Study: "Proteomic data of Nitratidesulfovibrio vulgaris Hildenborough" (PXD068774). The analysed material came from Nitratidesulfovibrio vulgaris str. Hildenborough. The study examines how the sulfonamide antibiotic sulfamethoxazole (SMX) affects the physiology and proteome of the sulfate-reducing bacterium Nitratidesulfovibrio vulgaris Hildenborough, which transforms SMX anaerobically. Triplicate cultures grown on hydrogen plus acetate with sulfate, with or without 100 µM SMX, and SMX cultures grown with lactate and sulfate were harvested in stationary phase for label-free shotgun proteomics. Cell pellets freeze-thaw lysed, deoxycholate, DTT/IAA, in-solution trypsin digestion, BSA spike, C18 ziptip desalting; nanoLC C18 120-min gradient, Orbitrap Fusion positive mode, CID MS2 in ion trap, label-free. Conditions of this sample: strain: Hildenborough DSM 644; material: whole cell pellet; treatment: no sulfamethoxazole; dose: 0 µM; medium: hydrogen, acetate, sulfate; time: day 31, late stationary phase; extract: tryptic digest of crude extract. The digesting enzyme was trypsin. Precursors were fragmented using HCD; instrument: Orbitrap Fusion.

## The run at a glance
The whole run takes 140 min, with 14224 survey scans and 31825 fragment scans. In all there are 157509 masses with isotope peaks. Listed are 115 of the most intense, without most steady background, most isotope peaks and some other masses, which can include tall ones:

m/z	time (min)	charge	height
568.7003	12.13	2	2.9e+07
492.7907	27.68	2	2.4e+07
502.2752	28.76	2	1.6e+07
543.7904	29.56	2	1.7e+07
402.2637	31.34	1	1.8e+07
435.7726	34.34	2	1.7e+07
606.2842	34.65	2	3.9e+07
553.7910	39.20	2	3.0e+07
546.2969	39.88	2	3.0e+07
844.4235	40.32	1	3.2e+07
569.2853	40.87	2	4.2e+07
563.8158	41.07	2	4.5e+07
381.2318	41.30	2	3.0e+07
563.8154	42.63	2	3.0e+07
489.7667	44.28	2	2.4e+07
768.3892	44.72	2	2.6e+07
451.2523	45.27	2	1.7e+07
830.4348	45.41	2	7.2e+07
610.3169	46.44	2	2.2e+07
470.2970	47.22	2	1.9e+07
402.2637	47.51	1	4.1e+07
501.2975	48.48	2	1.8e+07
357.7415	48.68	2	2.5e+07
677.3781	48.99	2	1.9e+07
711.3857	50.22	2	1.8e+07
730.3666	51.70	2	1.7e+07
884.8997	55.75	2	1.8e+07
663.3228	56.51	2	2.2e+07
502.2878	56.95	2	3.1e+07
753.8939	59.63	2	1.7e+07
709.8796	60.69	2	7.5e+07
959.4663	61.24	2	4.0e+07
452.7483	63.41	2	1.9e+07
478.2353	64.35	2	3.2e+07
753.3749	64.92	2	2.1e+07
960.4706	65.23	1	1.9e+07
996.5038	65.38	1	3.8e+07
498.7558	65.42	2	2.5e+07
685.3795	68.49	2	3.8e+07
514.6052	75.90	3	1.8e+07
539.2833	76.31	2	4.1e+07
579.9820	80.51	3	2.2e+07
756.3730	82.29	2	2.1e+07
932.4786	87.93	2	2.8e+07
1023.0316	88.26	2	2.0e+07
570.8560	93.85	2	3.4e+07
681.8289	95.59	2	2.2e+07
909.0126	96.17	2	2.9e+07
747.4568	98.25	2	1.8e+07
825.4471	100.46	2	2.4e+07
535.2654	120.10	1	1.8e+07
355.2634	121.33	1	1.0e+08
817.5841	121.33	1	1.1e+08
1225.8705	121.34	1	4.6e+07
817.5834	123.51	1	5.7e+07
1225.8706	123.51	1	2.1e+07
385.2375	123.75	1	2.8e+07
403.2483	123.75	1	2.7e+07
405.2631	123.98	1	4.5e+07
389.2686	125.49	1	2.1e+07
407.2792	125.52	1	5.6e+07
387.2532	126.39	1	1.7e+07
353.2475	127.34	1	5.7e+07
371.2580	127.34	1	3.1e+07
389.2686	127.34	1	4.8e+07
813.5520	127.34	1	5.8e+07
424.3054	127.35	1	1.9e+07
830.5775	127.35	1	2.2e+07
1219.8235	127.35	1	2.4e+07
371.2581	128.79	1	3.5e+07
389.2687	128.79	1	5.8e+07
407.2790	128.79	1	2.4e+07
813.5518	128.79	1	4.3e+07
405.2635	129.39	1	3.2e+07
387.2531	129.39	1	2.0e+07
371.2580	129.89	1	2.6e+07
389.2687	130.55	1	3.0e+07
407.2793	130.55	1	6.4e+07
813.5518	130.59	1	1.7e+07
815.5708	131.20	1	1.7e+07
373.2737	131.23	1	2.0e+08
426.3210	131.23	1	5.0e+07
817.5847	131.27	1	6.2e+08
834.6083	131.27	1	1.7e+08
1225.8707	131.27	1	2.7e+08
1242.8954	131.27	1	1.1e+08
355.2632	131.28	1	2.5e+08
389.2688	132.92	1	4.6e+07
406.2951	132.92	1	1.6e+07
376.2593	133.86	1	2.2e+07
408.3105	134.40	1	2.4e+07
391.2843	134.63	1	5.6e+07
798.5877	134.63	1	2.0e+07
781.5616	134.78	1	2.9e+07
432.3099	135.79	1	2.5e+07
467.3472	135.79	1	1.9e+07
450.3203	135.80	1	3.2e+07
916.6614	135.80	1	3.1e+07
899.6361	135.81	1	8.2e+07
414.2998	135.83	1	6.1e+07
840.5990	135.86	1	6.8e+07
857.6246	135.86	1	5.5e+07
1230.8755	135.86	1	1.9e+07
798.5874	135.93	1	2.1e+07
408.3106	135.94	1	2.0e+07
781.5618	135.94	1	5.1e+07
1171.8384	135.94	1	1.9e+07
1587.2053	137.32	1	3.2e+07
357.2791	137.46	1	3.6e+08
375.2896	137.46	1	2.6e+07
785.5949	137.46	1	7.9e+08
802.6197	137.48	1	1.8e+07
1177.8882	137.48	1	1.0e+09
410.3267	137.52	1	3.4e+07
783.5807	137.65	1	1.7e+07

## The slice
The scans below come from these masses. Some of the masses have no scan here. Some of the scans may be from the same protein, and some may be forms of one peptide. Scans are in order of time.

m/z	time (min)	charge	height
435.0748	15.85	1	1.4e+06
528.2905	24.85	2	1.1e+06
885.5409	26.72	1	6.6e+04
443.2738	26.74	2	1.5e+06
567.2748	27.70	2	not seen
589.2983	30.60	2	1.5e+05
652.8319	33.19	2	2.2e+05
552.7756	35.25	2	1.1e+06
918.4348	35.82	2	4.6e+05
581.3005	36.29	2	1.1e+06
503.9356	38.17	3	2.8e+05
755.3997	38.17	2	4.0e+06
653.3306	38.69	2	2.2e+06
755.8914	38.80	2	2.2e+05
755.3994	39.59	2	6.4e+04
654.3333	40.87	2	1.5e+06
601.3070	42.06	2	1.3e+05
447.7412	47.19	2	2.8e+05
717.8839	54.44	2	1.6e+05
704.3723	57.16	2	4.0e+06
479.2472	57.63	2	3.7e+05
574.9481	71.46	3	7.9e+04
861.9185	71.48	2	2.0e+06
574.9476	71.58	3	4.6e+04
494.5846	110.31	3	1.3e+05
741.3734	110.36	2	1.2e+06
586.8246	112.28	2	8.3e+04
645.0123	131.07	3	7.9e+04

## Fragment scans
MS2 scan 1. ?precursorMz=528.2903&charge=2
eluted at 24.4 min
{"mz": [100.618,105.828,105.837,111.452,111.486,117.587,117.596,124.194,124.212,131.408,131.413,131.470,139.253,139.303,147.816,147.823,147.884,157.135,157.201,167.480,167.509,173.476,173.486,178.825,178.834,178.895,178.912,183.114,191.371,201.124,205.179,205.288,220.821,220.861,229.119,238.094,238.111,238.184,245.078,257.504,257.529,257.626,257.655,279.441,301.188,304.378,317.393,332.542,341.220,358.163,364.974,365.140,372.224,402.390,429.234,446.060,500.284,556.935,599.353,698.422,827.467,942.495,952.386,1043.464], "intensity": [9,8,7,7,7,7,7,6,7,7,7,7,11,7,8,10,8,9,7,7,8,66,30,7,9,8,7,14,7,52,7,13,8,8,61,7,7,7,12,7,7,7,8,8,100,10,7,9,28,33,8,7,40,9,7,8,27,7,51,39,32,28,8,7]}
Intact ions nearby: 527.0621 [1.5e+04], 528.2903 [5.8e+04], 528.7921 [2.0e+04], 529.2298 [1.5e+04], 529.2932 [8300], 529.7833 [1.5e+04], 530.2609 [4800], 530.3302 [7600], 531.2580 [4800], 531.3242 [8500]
Assignment: LDEVVQAPGK (confidence 99%)
Fragment assignments:
ion	m/z
y3	301.188
b2	229.119
a2	201.124
y6	599.353
y4	372.224
y7	698.422
b3	358.163
y8	827.467
y9	942.495
y5	500.284
internal DE	245.078

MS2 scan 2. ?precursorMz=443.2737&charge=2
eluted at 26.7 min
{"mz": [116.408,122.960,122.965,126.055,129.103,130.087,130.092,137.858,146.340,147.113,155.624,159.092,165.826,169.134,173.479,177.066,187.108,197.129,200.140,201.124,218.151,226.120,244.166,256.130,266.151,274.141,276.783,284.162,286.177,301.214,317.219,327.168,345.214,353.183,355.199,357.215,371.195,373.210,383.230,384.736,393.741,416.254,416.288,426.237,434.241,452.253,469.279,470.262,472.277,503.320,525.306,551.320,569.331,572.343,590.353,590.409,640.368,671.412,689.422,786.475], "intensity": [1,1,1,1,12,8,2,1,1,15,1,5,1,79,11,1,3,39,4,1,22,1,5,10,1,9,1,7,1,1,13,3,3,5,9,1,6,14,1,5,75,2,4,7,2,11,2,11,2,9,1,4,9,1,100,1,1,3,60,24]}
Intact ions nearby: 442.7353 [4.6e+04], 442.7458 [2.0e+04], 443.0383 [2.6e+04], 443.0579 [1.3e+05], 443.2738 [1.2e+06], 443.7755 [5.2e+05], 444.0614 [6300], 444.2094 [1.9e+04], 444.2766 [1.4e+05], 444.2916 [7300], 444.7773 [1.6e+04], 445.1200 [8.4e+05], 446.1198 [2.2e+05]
Assignment: VPVSSVVAK (confidence 99%)
Fragment assignments:
ion	m/z
y6	590.353
a2	169.134
y8^2+	393.741
y7	689.422
b2	197.129
y8	786.475
y2	218.151
y1	147.113
internal VSSV	373.210
y3	317.219
y1-H2O	129.103
b5-H2O	452.253
b5	470.262
internal VSS-H2O	256.130
internal VSS	274.141
y5	503.320
b6	569.331
y1-NH3	130.087
internal PVS	284.162
internal PVSS	371.195
y8-H2O^2+	384.736
y4	416.288
b6-H2O	551.320
y2-H2O	200.140
y7^2+	345.214
internal VS	187.108
y7-H2O	671.412
internal PVS-H2O	266.151
internal SVVA	357.215
y6-H2O	572.343
b4	383.230
y2-NH3	201.124
internal SVV	286.177

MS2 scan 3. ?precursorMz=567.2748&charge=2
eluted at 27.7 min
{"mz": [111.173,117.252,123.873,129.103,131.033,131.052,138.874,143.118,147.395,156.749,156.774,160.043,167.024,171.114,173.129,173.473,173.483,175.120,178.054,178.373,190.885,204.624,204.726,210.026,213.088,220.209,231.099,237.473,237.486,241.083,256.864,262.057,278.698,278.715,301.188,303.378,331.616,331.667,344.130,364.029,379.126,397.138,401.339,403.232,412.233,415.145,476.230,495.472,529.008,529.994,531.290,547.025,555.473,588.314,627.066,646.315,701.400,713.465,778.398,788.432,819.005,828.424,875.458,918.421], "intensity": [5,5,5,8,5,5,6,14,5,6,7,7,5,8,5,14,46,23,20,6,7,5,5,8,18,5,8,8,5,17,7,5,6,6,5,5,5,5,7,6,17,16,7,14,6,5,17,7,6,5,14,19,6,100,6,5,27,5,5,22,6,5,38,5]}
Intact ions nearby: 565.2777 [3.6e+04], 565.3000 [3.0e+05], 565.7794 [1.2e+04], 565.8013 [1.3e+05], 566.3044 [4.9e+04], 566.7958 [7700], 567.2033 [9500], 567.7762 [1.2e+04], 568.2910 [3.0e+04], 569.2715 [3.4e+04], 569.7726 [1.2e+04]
Assignment: EESSLGQLDR (confidence 99%)
Fragment assignments:
ion	m/z
y5	588.314
y8	875.458
y6	701.400
y1	175.120
y7	788.432
b2-H2O	241.083
y3	403.232
y4	531.290
a2	231.099
b4-H2O	415.145

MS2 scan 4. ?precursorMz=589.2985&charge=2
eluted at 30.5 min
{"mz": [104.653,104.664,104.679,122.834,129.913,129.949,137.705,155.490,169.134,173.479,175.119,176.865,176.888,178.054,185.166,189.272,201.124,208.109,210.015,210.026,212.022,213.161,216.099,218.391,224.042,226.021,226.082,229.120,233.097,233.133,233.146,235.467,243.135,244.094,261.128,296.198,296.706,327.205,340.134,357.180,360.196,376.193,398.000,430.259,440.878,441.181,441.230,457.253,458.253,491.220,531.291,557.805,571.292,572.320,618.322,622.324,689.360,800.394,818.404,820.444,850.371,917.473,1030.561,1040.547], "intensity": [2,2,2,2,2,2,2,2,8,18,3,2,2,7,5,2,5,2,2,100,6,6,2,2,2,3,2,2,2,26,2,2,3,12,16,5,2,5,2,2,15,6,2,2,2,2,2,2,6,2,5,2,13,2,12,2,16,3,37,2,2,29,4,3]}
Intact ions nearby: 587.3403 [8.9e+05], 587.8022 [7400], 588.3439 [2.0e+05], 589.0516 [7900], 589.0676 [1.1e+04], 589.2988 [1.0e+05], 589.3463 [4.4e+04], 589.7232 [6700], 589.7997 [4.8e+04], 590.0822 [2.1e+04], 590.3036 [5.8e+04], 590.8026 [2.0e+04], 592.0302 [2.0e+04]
Assignment: M[Oxidation]LVEASGEVAR (confidence 99%)
Fragment assignments:
ion	m/z
y8	818.404
y9	917.473
a2	233.133
b2	261.128
y7	689.360
b3	360.196
y6	618.322
y5	531.291
b3-CH4SO	296.198
y10	1030.561
y8-H2O	800.394
y1	175.119
internal ASG	216.099
internal GEVA	357.180

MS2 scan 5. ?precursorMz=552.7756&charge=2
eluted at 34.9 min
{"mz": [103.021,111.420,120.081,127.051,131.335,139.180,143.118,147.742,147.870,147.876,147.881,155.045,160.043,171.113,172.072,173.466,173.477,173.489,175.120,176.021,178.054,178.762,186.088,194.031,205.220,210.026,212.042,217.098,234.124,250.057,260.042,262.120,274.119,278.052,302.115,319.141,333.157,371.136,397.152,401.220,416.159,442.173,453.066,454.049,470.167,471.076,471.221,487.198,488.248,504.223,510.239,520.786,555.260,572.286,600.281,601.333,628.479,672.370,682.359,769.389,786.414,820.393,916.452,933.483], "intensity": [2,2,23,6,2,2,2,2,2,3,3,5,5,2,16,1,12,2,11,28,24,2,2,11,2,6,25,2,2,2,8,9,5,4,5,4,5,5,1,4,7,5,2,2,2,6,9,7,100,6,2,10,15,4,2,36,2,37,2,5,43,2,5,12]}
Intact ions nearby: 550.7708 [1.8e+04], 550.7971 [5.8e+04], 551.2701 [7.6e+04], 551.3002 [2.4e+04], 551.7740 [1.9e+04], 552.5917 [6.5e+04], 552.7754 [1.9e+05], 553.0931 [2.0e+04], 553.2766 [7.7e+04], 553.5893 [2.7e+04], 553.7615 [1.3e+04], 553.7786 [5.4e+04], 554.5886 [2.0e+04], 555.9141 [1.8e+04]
Assignment: GNFNALPSER (confidence 99%)
Fragment assignments:
ion	m/z
y4	488.248
y7	786.414
y6	672.370
y5	601.333
immonium F	120.081
b2	172.072
y8	933.483
y1	175.120
internal NF	262.120
y4-NH3	471.221
b5-NH3	487.198
b4-NH3	416.159
b5	504.223
internal FNA	333.157
y7-NH3	769.389
b2-NH3	155.045
y8-NH3	916.452
b3-NH3	302.115
b3	319.141
internal NF-CO	234.124
b6-NH3	600.281
internal NA	186.088

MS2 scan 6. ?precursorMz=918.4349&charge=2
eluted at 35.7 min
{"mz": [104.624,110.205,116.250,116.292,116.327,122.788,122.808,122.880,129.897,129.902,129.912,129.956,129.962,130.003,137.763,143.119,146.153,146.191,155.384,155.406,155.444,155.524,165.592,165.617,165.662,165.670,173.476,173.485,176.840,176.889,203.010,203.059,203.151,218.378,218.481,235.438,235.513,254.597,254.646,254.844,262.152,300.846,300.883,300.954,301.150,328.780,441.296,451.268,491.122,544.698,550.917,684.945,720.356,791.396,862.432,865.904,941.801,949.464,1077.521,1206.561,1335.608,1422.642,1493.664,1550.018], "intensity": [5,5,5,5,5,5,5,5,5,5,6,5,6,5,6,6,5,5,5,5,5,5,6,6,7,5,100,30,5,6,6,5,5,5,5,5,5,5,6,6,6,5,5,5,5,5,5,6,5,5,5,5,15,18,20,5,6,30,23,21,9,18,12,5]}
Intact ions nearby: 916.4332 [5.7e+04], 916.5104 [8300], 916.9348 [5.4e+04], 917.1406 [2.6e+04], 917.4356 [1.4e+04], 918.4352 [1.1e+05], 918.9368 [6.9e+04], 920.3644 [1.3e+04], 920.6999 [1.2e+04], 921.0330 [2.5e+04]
Assignment: SIAAASEEQSAASEEISR (confidence 99%)
Fragment assignments:
ion	m/z
y9	949.464
y10	1077.521
y11	1206.561
y8	862.432
y7	791.396
y13	1422.642
y6	720.356
y12	1335.608
y2	262.152
internal AAAS	301.150

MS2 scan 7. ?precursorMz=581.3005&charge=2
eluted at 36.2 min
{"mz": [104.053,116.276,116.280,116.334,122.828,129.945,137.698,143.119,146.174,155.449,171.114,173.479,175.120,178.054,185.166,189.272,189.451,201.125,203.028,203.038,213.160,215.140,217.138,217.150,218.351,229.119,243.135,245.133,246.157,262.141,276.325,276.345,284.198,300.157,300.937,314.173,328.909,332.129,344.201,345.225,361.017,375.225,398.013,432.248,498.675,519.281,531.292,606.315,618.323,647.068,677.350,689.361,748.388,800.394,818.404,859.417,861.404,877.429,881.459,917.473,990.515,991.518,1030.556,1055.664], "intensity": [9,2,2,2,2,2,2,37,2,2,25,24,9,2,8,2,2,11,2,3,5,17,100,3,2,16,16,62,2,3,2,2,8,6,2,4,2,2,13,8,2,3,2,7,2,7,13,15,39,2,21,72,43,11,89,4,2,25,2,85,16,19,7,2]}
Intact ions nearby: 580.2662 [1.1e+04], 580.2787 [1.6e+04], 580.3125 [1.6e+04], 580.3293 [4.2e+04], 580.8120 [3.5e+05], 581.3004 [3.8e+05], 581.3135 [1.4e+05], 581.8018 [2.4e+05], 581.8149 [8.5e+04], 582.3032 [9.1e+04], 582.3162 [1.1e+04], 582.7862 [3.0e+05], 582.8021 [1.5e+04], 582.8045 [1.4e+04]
Compared with scan 4, this peptide measures about 16.00 Da lighter. Shared peaks include scan 4's y1, y5, y6, y7, y8, y9 and y10. Moved by the same mass: scan 4's b2 to 245.133, b3 to 344.201.
Assignment: MLVEASGEVAR (confidence 99%)
Fragment assignments:
ion	m/z
a2	217.138
y8	818.404
y9	917.473
y7	689.361
b2	245.133
y6	618.323
internal VA-CO	143.119
internal VA	171.114
internal VE	229.119
b3	344.201
y5	531.292
y8-H2O	800.394
internal VE-CO	201.125
immonium M	104.053
y1	175.120
y3	345.225
internal LV-CO	185.166
y10	1030.556
internal VEA	300.157
internal LV	213.160
y2	246.157

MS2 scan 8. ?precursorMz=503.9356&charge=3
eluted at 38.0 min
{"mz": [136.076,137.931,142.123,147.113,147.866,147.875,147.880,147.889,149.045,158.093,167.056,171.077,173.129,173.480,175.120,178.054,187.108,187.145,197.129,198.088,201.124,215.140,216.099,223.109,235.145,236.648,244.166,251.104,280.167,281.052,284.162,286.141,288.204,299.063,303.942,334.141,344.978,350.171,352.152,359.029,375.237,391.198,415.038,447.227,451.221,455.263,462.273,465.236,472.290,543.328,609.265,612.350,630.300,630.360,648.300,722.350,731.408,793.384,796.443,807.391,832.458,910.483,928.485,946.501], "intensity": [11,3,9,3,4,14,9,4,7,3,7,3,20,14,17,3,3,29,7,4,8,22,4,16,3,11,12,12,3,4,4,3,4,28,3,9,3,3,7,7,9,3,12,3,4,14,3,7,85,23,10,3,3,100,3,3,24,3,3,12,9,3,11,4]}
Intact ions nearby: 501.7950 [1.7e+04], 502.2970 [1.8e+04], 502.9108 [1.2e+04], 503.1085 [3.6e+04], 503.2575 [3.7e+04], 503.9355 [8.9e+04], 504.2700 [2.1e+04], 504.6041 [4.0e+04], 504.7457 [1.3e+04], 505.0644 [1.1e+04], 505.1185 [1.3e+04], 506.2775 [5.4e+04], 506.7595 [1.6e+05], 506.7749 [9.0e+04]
Assignment: ITSYVNTTSAPSIR (confidence 99%)
Fragment assignments:
ion	m/z
y6	630.360
y4	472.290
a2	187.145
y7	731.408
y5	543.328
b2	215.140
internal SI-CO	173.129
y1	175.120
internal SY-CO	223.109
y4-NH3	455.263
internal SY	251.104
y4^2+	236.648
y9-H2O	928.485
immonium Y	136.076
internal TSY-H2O	334.141
y8	832.458
y3	375.237
internal SI	201.124
b4	465.236
b2-H2O	197.129
internal TSY	352.152
y9	946.501
internal TSYV	451.221
y2	288.204
internal NT-H2O	198.088
internal NT	216.099
b3-H2O	284.162
b4-H2O	447.227
internal SYV	350.171
y6-H2O	612.350
y1-NH3	158.093

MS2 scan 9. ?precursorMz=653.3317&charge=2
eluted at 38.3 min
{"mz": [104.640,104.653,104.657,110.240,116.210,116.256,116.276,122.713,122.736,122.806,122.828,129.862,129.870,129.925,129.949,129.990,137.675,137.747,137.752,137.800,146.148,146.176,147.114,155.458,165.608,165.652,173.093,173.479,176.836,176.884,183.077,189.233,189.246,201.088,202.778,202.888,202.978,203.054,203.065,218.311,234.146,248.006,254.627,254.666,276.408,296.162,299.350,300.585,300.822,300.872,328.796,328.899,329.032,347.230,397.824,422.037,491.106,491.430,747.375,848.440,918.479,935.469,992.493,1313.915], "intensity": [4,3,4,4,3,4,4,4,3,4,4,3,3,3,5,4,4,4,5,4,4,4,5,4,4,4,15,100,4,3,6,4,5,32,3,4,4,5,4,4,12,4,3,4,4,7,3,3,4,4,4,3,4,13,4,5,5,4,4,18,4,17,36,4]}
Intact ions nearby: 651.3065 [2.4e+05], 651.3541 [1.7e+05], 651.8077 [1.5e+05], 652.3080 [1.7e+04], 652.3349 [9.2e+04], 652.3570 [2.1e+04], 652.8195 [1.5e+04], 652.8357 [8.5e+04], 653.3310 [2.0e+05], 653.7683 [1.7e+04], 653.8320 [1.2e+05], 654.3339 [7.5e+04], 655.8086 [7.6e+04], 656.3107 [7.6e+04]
Assignment: EALGSGEDSIISK (confidence 99%)
Fragment assignments:
ion	m/z
y10	992.493
b2	201.088
y8	848.440
y9	935.469
a2	173.093
y3	347.230
y2	234.146
b3-H2O	296.162
b2-H2O	183.077
y1	147.114

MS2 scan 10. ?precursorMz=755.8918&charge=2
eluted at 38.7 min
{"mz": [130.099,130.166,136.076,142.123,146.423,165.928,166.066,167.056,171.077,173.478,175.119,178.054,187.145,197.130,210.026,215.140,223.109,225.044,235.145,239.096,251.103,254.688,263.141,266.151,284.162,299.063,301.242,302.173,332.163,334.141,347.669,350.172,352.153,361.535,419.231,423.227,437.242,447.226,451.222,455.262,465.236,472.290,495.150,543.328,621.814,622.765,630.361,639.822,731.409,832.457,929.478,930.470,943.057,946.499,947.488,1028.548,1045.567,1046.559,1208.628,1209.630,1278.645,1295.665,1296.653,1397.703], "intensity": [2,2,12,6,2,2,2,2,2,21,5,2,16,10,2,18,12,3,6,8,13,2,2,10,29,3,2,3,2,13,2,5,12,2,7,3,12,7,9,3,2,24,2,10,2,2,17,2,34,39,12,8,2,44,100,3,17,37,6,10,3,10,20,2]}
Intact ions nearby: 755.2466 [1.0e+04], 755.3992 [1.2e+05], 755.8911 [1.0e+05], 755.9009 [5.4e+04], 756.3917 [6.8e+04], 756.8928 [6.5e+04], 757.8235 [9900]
Compared with scan 8, this peptide measures about 0.98 Da heavier. The peaks in common include that scan's b2, b4, y1, y4, y5, y6, y7 and y8. Moved by the same mass: that scan's y9 to 947.488.
Assignment: ITSYVN[Deamidated]TTSAPSIR (confidence 99%)
Fragment assignments:
ion	m/z
y9	947.488
y8	832.457
y10	1046.559
y7	731.409
b3-H2O	284.162
y4	472.290
y12	1296.653
b2	215.140
y6	630.361
a2	187.145
internal SY	251.103
internal TSY-H2O	334.141
immonium Y	136.076
y9-H2O	929.478
internal TSY	352.153
a4	437.242
internal SY-CO	223.109
y11	1209.630
y5	543.328
b2-H2O	197.130
internal TSYV	451.222
b4-H2O	447.226
internal YV-CO	235.145
y1	175.119
internal SYV	350.172
b3	302.173
y10-H2O	1028.548
y4-NH3	455.262
y12-H2O	1278.645
b4	465.236
y13	1397.703
y12-H2O^2+	639.822
internal YV	263.141
internal SYV-H2O	332.163

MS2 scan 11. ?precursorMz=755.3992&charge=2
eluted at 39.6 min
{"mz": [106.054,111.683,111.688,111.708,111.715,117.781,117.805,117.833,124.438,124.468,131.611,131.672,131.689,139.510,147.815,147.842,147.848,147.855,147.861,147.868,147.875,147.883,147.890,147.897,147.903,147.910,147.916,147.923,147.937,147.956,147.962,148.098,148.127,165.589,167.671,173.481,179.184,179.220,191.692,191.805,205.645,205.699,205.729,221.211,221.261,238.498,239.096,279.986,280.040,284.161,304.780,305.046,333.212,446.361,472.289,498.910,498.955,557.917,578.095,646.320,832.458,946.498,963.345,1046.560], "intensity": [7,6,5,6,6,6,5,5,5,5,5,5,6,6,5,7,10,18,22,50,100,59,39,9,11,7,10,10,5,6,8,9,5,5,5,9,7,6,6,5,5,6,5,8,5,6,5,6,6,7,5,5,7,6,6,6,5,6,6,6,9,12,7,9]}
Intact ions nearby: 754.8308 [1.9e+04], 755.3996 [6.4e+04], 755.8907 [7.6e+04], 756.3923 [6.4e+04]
The same neutral mass as scan 8, in a different charge state, but 2 min later. Recurring here: that scan's y4, y8 and y9.
Assignment: ITSYVNTTSAPSIR (confidence 60%)
Fragment assignments:
ion	m/z
y9	946.498
y8	832.458
b3-H2O	284.161
y4	472.289

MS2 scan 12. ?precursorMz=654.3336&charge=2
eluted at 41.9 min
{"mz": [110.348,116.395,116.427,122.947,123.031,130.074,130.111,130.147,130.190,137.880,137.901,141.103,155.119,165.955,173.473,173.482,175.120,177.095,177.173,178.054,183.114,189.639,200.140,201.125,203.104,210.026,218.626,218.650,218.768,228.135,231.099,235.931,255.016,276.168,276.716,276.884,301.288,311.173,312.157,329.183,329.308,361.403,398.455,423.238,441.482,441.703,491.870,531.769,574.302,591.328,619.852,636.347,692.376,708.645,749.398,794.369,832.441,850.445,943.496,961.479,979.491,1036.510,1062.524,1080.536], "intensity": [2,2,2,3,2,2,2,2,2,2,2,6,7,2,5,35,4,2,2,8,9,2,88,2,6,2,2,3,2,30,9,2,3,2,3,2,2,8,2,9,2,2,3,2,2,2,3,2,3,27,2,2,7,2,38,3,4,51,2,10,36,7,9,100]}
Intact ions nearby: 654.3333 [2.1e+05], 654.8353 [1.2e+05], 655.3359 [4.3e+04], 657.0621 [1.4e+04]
Assignment: NITETGTPAFTR (confidence 99%)
Fragment assignments:
ion	m/z
y10	1080.536
a2	200.140
y8	850.445
y7	749.398
y9	979.491
b2	228.135
y5	591.328
y9-H2O	961.479
y10-H2O	1062.524
b3	329.183
internal TE	231.099
b3-H2O	311.173
y6	692.376
internal TE-CO	203.104
y1	175.120
y8-H2O	832.441
y5-NH3	574.302
y10-H2O^2+	531.769
b3-NH3	312.157
y2	276.168
y3	423.238

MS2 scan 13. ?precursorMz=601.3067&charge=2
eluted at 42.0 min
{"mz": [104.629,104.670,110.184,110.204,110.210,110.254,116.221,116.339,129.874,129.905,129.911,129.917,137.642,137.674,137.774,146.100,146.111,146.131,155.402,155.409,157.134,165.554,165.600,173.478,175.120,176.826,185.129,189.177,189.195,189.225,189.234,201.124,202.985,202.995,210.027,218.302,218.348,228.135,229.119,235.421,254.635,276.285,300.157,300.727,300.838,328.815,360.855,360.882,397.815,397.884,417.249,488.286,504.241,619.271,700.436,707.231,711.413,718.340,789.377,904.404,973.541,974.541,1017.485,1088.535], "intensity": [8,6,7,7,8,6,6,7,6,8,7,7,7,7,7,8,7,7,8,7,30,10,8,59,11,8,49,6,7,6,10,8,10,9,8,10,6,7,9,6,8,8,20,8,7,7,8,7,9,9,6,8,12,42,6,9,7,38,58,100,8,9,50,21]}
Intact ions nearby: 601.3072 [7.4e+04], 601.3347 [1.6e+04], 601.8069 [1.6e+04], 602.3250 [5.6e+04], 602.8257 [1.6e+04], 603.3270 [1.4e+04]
Assignment: LALDAVDEAER (confidence 99%)
Fragment assignments:
ion	m/z
y8	904.404
y7	789.377
y9	1017.485
b2	185.129
y5	619.271
y6	718.340
a2	157.134
y10	1088.535
internal ALD	300.157
y4	504.241
y1	175.120
internal LD	229.119
internal LD-CO	201.124

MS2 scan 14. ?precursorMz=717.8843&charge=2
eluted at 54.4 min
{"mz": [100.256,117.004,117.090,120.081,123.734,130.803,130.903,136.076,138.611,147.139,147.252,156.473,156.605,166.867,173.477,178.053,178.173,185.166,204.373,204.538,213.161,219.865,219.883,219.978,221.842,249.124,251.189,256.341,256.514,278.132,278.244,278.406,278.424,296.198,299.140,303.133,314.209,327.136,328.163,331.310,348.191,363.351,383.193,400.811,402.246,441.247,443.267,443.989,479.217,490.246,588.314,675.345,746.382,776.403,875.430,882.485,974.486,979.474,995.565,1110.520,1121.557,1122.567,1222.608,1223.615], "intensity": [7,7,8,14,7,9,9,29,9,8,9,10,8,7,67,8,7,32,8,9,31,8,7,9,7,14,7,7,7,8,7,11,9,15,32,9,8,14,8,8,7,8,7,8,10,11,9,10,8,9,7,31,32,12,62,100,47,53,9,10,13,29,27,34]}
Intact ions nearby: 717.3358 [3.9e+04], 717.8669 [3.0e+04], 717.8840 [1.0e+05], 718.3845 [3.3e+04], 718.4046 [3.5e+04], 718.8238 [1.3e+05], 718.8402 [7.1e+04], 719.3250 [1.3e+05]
Assignment: IVTFVEASADQVR (confidence 99%)
Fragment assignments:
ion	m/z
y8	875.430
y9	974.486
y11 iso1	1223.615
y7	746.382
a2	185.166
b2	213.161
y6	675.345
y11	1222.608
b3-H2O	296.198
immonium F	120.081
y10	1121.557
y3	402.246
b4-H2O	443.267
b3	314.209
internal VTF	348.191
y5	588.314
Another precursor seems to contribute: AQQLIPGGVNSPVR [z=2] - b3 328.163, b4 441.247, y9 882.485, y10 995.565

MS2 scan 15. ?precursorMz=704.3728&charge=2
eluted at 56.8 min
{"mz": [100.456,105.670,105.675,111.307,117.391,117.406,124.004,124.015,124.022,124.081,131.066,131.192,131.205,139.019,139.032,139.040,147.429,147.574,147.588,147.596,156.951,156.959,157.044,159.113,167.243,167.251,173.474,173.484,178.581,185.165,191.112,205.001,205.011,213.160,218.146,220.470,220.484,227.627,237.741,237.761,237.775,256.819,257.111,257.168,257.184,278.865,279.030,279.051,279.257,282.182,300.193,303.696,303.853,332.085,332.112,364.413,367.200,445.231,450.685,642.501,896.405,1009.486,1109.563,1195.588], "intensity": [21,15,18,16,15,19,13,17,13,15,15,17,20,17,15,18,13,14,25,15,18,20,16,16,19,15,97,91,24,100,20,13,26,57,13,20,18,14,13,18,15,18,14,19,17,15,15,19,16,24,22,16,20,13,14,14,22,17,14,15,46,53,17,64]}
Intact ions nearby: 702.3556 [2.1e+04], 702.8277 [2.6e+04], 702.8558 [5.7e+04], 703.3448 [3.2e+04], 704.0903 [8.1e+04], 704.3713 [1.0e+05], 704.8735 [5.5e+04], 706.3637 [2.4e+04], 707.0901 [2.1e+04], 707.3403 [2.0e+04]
Assignment: LVSVIDADEVYGK (confidence 90%)
Fragment assignments:
ion	m/z
a2	185.165
y11	1195.588
b2	213.160
y9	1009.486
y8	896.405
b3-H2O	282.182
y3	367.200
b3	300.193

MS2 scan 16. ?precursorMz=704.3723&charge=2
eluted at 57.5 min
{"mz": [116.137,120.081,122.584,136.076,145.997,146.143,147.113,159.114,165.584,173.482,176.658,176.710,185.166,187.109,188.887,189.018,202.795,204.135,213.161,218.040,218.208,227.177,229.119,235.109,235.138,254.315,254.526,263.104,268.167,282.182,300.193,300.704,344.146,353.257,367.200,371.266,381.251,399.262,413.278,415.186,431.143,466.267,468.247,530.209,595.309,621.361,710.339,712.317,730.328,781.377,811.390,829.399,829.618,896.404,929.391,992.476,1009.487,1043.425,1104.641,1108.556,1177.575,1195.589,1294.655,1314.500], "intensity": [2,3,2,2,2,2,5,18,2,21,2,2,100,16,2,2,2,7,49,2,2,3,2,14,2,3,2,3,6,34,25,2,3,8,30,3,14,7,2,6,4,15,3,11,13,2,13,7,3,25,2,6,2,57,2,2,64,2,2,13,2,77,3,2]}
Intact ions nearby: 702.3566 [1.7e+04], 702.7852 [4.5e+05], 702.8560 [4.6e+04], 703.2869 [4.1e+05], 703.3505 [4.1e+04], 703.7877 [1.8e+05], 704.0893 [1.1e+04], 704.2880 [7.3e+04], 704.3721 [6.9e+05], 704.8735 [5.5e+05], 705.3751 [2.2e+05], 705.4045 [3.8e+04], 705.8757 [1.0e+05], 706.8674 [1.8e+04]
The same precursor as scan 15. Shared peaks include that scan's b2, b3, y3, y8, y9 and y11.
Assignment: LVSVIDADEVYGK (confidence 99%)
Fragment assignments:
ion	m/z
a2	185.166
y11	1195.589
y9	1009.487
y8	896.404
b2	213.161
b3-H2O	282.182
y3	367.200
b3	300.193
y7	781.377
y2-NH3	187.109
y4	466.267
b4-H2O	381.251
y5	595.309
y6	710.339
y10	1108.556
y2	204.135
b4	399.262
internal IDAD	415.186
y1	147.113
internal DADE	431.143
y12	1294.655
internal DEV	344.146
a4	371.266
y11-H2O	1177.575
internal ID	229.119
immonium Y	136.076

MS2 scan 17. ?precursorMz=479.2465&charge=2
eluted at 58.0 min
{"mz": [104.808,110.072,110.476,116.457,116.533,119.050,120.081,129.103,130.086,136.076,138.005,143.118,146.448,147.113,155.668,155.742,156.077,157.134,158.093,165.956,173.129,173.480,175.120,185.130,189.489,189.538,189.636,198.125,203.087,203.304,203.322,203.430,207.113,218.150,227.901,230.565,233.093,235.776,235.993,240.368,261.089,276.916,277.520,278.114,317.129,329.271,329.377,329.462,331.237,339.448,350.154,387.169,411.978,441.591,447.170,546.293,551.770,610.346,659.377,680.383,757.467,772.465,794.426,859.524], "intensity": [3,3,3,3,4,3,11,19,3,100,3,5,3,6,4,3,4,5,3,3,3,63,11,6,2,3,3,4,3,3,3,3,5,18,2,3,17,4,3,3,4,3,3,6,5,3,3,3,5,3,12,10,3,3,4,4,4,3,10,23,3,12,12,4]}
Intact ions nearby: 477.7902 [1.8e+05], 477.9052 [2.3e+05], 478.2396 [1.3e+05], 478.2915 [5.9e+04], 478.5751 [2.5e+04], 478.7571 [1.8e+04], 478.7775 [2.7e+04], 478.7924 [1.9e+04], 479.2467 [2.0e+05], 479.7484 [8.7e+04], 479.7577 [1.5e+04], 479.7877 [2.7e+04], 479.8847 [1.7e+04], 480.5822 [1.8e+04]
Assignment: YNAMFLAK (confidence 99%)
Fragment assignments:
ion	m/z
immonium Y	136.076
y6	680.383
y1-H2O	129.103
y2	218.150
internal AMF	350.154
y7	794.426
immonium F	120.081
b2	278.114
y1	147.113
y3	331.237
internal NAM	317.129
b2-NH3	261.089
y1-NH3	130.086

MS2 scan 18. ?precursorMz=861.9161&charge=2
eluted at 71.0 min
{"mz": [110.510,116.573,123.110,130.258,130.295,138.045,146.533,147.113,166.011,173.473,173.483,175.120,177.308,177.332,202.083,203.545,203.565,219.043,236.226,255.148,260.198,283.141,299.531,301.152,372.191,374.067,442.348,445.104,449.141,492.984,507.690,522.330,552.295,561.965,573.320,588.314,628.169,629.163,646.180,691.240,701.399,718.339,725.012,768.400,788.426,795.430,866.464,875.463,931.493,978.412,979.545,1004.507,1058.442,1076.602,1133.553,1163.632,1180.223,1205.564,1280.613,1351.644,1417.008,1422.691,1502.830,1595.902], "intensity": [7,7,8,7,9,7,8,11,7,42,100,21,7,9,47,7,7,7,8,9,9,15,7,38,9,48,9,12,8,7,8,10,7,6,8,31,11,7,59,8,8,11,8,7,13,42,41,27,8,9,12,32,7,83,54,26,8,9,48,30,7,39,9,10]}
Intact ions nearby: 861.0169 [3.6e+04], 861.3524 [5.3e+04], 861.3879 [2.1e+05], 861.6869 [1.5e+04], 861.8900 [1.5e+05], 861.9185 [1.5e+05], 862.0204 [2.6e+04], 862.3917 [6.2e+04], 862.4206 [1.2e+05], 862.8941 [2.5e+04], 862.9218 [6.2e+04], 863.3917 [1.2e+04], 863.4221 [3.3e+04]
Against scan 3, this peptide measures about 589.28 Da heavier. The peaks in common include scan 3's y1, y5, y6, y7 and y8.
Assignment: NSVAAFEESSLGQLDR (confidence 99%)
Fragment assignments:
ion	m/z
y10	1133.553
y11	1280.613
b2	202.083
y13	1422.691
b3	301.152
y9	1004.507
y5	588.314
y12	1351.644
y8	875.463
y1	175.120
b3-H2O	283.141
y7	788.426
b4	372.191
y6	701.399

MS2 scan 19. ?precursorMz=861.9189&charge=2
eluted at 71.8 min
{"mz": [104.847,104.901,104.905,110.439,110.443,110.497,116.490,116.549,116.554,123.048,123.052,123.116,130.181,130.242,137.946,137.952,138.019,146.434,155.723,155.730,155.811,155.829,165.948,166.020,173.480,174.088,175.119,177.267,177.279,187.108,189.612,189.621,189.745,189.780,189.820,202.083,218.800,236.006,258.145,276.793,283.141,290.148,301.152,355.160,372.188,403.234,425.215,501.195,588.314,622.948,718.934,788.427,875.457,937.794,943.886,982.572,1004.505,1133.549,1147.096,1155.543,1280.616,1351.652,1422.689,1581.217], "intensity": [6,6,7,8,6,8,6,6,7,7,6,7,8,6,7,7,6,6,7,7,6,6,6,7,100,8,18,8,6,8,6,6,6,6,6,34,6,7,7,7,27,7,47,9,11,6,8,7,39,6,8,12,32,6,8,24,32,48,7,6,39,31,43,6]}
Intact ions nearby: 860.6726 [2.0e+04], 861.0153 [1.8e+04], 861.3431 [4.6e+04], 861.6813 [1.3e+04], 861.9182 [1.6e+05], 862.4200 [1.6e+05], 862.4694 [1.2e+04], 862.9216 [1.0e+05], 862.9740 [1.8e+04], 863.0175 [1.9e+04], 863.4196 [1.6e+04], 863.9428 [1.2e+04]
The same precursor as scan 18. The peaks in common include that scan's y5, y7, y8, y9, y10, y11, y12 and y13.
Assignment: NSVAAFEESSLGQLDR (confidence 99%)
Fragment assignments:
ion	m/z
y10	1133.549
b3	301.152
y13	1422.689
y5	588.314
y11	1280.616
b2	202.083
y8	875.457
y9	1004.505
y12	1351.652
b3-H2O	283.141
y1	175.119
y7	788.427
b4	372.188
b4-NH3	355.160
internal SV	187.108
a2	174.088
b5-H2O	425.215
y2	290.148
internal SVA	258.145
y3	403.234

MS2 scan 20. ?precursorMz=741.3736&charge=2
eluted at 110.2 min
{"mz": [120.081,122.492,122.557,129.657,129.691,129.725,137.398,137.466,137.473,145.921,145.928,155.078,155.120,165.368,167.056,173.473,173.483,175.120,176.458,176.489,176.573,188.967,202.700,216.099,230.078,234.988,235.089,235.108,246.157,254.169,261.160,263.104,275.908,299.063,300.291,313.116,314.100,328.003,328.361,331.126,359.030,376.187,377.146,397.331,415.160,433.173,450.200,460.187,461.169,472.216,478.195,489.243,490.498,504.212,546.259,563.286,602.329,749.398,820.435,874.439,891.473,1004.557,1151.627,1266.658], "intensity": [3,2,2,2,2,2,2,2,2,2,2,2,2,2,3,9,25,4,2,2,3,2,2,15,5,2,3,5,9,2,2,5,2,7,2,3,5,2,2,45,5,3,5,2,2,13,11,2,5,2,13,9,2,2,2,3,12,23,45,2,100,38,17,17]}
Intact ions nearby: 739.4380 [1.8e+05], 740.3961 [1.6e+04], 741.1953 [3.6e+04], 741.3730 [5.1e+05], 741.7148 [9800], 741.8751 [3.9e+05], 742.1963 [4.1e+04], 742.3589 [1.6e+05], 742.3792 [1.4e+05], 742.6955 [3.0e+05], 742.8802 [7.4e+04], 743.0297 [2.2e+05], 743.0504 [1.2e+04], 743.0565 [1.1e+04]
Assignment: TNDFIAAFLNEAR (confidence 99%)
Fragment assignments:
ion	m/z
y8	891.473
y7	820.435
b3	331.126
y9	1004.557
y6	749.398
y11	1266.658
y10	1151.627
b2	216.099
b4	478.195
y5	602.329
a4	450.200
y4	489.243
y2	246.157
internal ND	230.078
internal DF-CO	235.108
b4-NH3	461.169
internal DF	263.104
b3-NH3	314.100
internal NDF	377.146
y1	175.120
immonium F	120.081
b3-H2O	313.116
internal DFI	376.187
b4-H2O	460.187
y4-NH3	472.216
y8-NH3	874.439
internal FI	261.160

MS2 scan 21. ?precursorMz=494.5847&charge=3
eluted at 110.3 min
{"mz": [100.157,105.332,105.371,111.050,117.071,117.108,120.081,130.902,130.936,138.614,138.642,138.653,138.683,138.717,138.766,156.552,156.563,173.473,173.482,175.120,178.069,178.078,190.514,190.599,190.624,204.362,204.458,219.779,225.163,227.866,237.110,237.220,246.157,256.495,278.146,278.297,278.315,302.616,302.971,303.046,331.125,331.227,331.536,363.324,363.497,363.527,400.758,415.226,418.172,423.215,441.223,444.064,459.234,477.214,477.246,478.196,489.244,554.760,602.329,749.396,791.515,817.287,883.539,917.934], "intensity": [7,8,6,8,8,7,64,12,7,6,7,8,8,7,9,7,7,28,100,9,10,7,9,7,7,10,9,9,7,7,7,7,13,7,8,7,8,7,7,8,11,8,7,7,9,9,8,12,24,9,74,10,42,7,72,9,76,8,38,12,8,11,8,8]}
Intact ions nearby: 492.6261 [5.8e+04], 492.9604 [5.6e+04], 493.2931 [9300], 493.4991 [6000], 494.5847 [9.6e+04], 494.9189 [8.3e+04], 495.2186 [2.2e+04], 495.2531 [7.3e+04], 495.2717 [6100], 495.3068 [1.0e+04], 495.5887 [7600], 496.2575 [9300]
Same neutral mass as scan 20, in a different charge state and at about the same time. Shared peaks include that scan's b3, b4, y1, y2, y4, y5 and y6.
Assignment: TNDFIAAFLNEAR (confidence 99%)
Fragment assignments:
ion	m/z
y4	489.244
immonium F	120.081
y5	602.329
y2	246.157
y6	749.396
b3	331.125
y1	175.120
b4	478.196

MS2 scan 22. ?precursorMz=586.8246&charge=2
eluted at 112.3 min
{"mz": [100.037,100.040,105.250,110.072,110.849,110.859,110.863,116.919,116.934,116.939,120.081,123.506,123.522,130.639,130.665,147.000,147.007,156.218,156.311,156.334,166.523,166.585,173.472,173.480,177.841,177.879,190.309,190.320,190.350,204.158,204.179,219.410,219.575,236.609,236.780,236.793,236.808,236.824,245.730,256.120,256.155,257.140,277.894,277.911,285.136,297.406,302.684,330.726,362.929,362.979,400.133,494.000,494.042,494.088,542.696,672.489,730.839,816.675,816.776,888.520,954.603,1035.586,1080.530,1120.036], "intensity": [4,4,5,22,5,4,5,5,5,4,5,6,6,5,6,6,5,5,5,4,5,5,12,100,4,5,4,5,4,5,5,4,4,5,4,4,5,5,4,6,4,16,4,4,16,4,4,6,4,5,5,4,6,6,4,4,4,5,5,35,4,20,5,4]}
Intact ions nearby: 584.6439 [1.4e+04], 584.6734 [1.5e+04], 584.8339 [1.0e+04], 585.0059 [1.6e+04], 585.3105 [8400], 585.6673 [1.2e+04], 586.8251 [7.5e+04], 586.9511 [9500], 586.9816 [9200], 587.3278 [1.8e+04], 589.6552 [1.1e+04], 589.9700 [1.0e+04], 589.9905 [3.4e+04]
Assignment: HFSGELLTLR (confidence 60%)
Fragment assignments:
ion	m/z
y8	888.520
immonium H	110.072
y9	1035.586
b2	285.136
a2	257.140
immonium F	120.081

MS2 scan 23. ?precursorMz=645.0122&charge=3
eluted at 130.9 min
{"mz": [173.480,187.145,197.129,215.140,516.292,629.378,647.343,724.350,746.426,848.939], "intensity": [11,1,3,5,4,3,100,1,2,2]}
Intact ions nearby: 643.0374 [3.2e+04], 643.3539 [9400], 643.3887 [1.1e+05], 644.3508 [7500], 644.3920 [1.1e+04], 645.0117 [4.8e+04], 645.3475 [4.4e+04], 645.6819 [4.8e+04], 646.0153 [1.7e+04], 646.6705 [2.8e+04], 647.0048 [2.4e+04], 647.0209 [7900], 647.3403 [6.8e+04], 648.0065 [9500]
Assignment: none found

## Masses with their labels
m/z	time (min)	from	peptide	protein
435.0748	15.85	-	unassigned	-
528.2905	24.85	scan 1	LDEVVQAPGK	Methyl-accepting chemotaxis protein, putative (Q729P1)
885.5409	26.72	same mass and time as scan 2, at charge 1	VPVSSVVAK	Methyl-accepting chemotaxis protein, putative (Q729P1)
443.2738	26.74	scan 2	VPVSSVVAK	Methyl-accepting chemotaxis protein, putative (Q729P1)
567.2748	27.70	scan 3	EESSLGQLDR	Methyl-accepting chemotaxis protein, putative (Q729P1)
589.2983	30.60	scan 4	M[Oxidation]LVEASGEVAR	Methyl-accepting chemotaxis protein, putative (Q729P1)
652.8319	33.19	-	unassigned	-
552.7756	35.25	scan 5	GNFNALPSER	Methyl-accepting chemotaxis protein, putative (Q729P1)
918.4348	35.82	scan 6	SIAAASEEQSAASEEISR	a variant or close relative of Methyl-accepting chemotaxis protein, putative (Q729P1)
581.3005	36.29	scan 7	MLVEASGEVAR	Methyl-accepting chemotaxis protein, putative (Q729P1)
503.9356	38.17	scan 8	ITSYVNTTSAPSIR	Methyl-accepting chemotaxis protein, putative (Q729P1)
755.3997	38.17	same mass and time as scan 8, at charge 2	ITSYVNTTSAPSIR	Methyl-accepting chemotaxis protein, putative (Q729P1)
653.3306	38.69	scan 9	EALGSGEDSIISK	Methyl-accepting chemotaxis protein, putative (Q729P1)
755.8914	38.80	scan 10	ITSYVN[Deamidated]TTSAPSIR	Methyl-accepting chemotaxis protein, putative (Q729P1)
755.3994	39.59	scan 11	ITSYVNTTSAPSIR (uncertain)	Methyl-accepting chemotaxis protein, putative (Q729P1), if the peptide is right
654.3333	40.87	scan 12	NITETGTPAFTR	Methyl-accepting chemotaxis protein, putative (Q729P1)
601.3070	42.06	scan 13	LALDAVDEAER	a variant or close relative of Methyl-accepting chemotaxis protein, putative (Q729P1)
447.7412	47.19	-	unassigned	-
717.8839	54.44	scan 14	IVTFVEASADQVR	a variant or close relative of Methyl-accepting chemotaxis protein, putative (Q729P1)
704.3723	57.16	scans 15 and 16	LVSVIDADEVYGK	Methyl-accepting chemotaxis protein, putative (Q729P1)
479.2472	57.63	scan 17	YNAMFLAK	Methyl-accepting chemotaxis protein, putative (Q729P1)
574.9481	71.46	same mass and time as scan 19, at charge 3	NSVAAFEESSLGQLDR	Methyl-accepting chemotaxis protein, putative (Q729P1)
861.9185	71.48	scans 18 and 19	NSVAAFEESSLGQLDR	Methyl-accepting chemotaxis protein, putative (Q729P1)
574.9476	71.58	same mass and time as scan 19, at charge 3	NSVAAFEESSLGQLDR	Methyl-accepting chemotaxis protein, putative (Q729P1)
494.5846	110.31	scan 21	TNDFIAAFLNEAR	Methyl-accepting chemotaxis protein, putative (Q729P1)
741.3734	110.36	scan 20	TNDFIAAFLNEAR	Methyl-accepting chemotaxis protein, putative (Q729P1)
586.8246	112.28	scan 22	HFSGELLTLR (uncertain)	Methyl-accepting chemotaxis protein, putative (Q729P1), if the peptide is right
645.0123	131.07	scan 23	unassigned	-

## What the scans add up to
- Scans 1, 2, 3, 4, 5, 6, 7, 8, 9, 10, 12, 13, 14, 15, 16, 17, 18, 19, 20 and 21: 15 peptides of Methyl-accepting chemotaxis protein, putative (DVU_2309, Q729P1) or of its close relatives. Scans 11 and 22 may belong here too.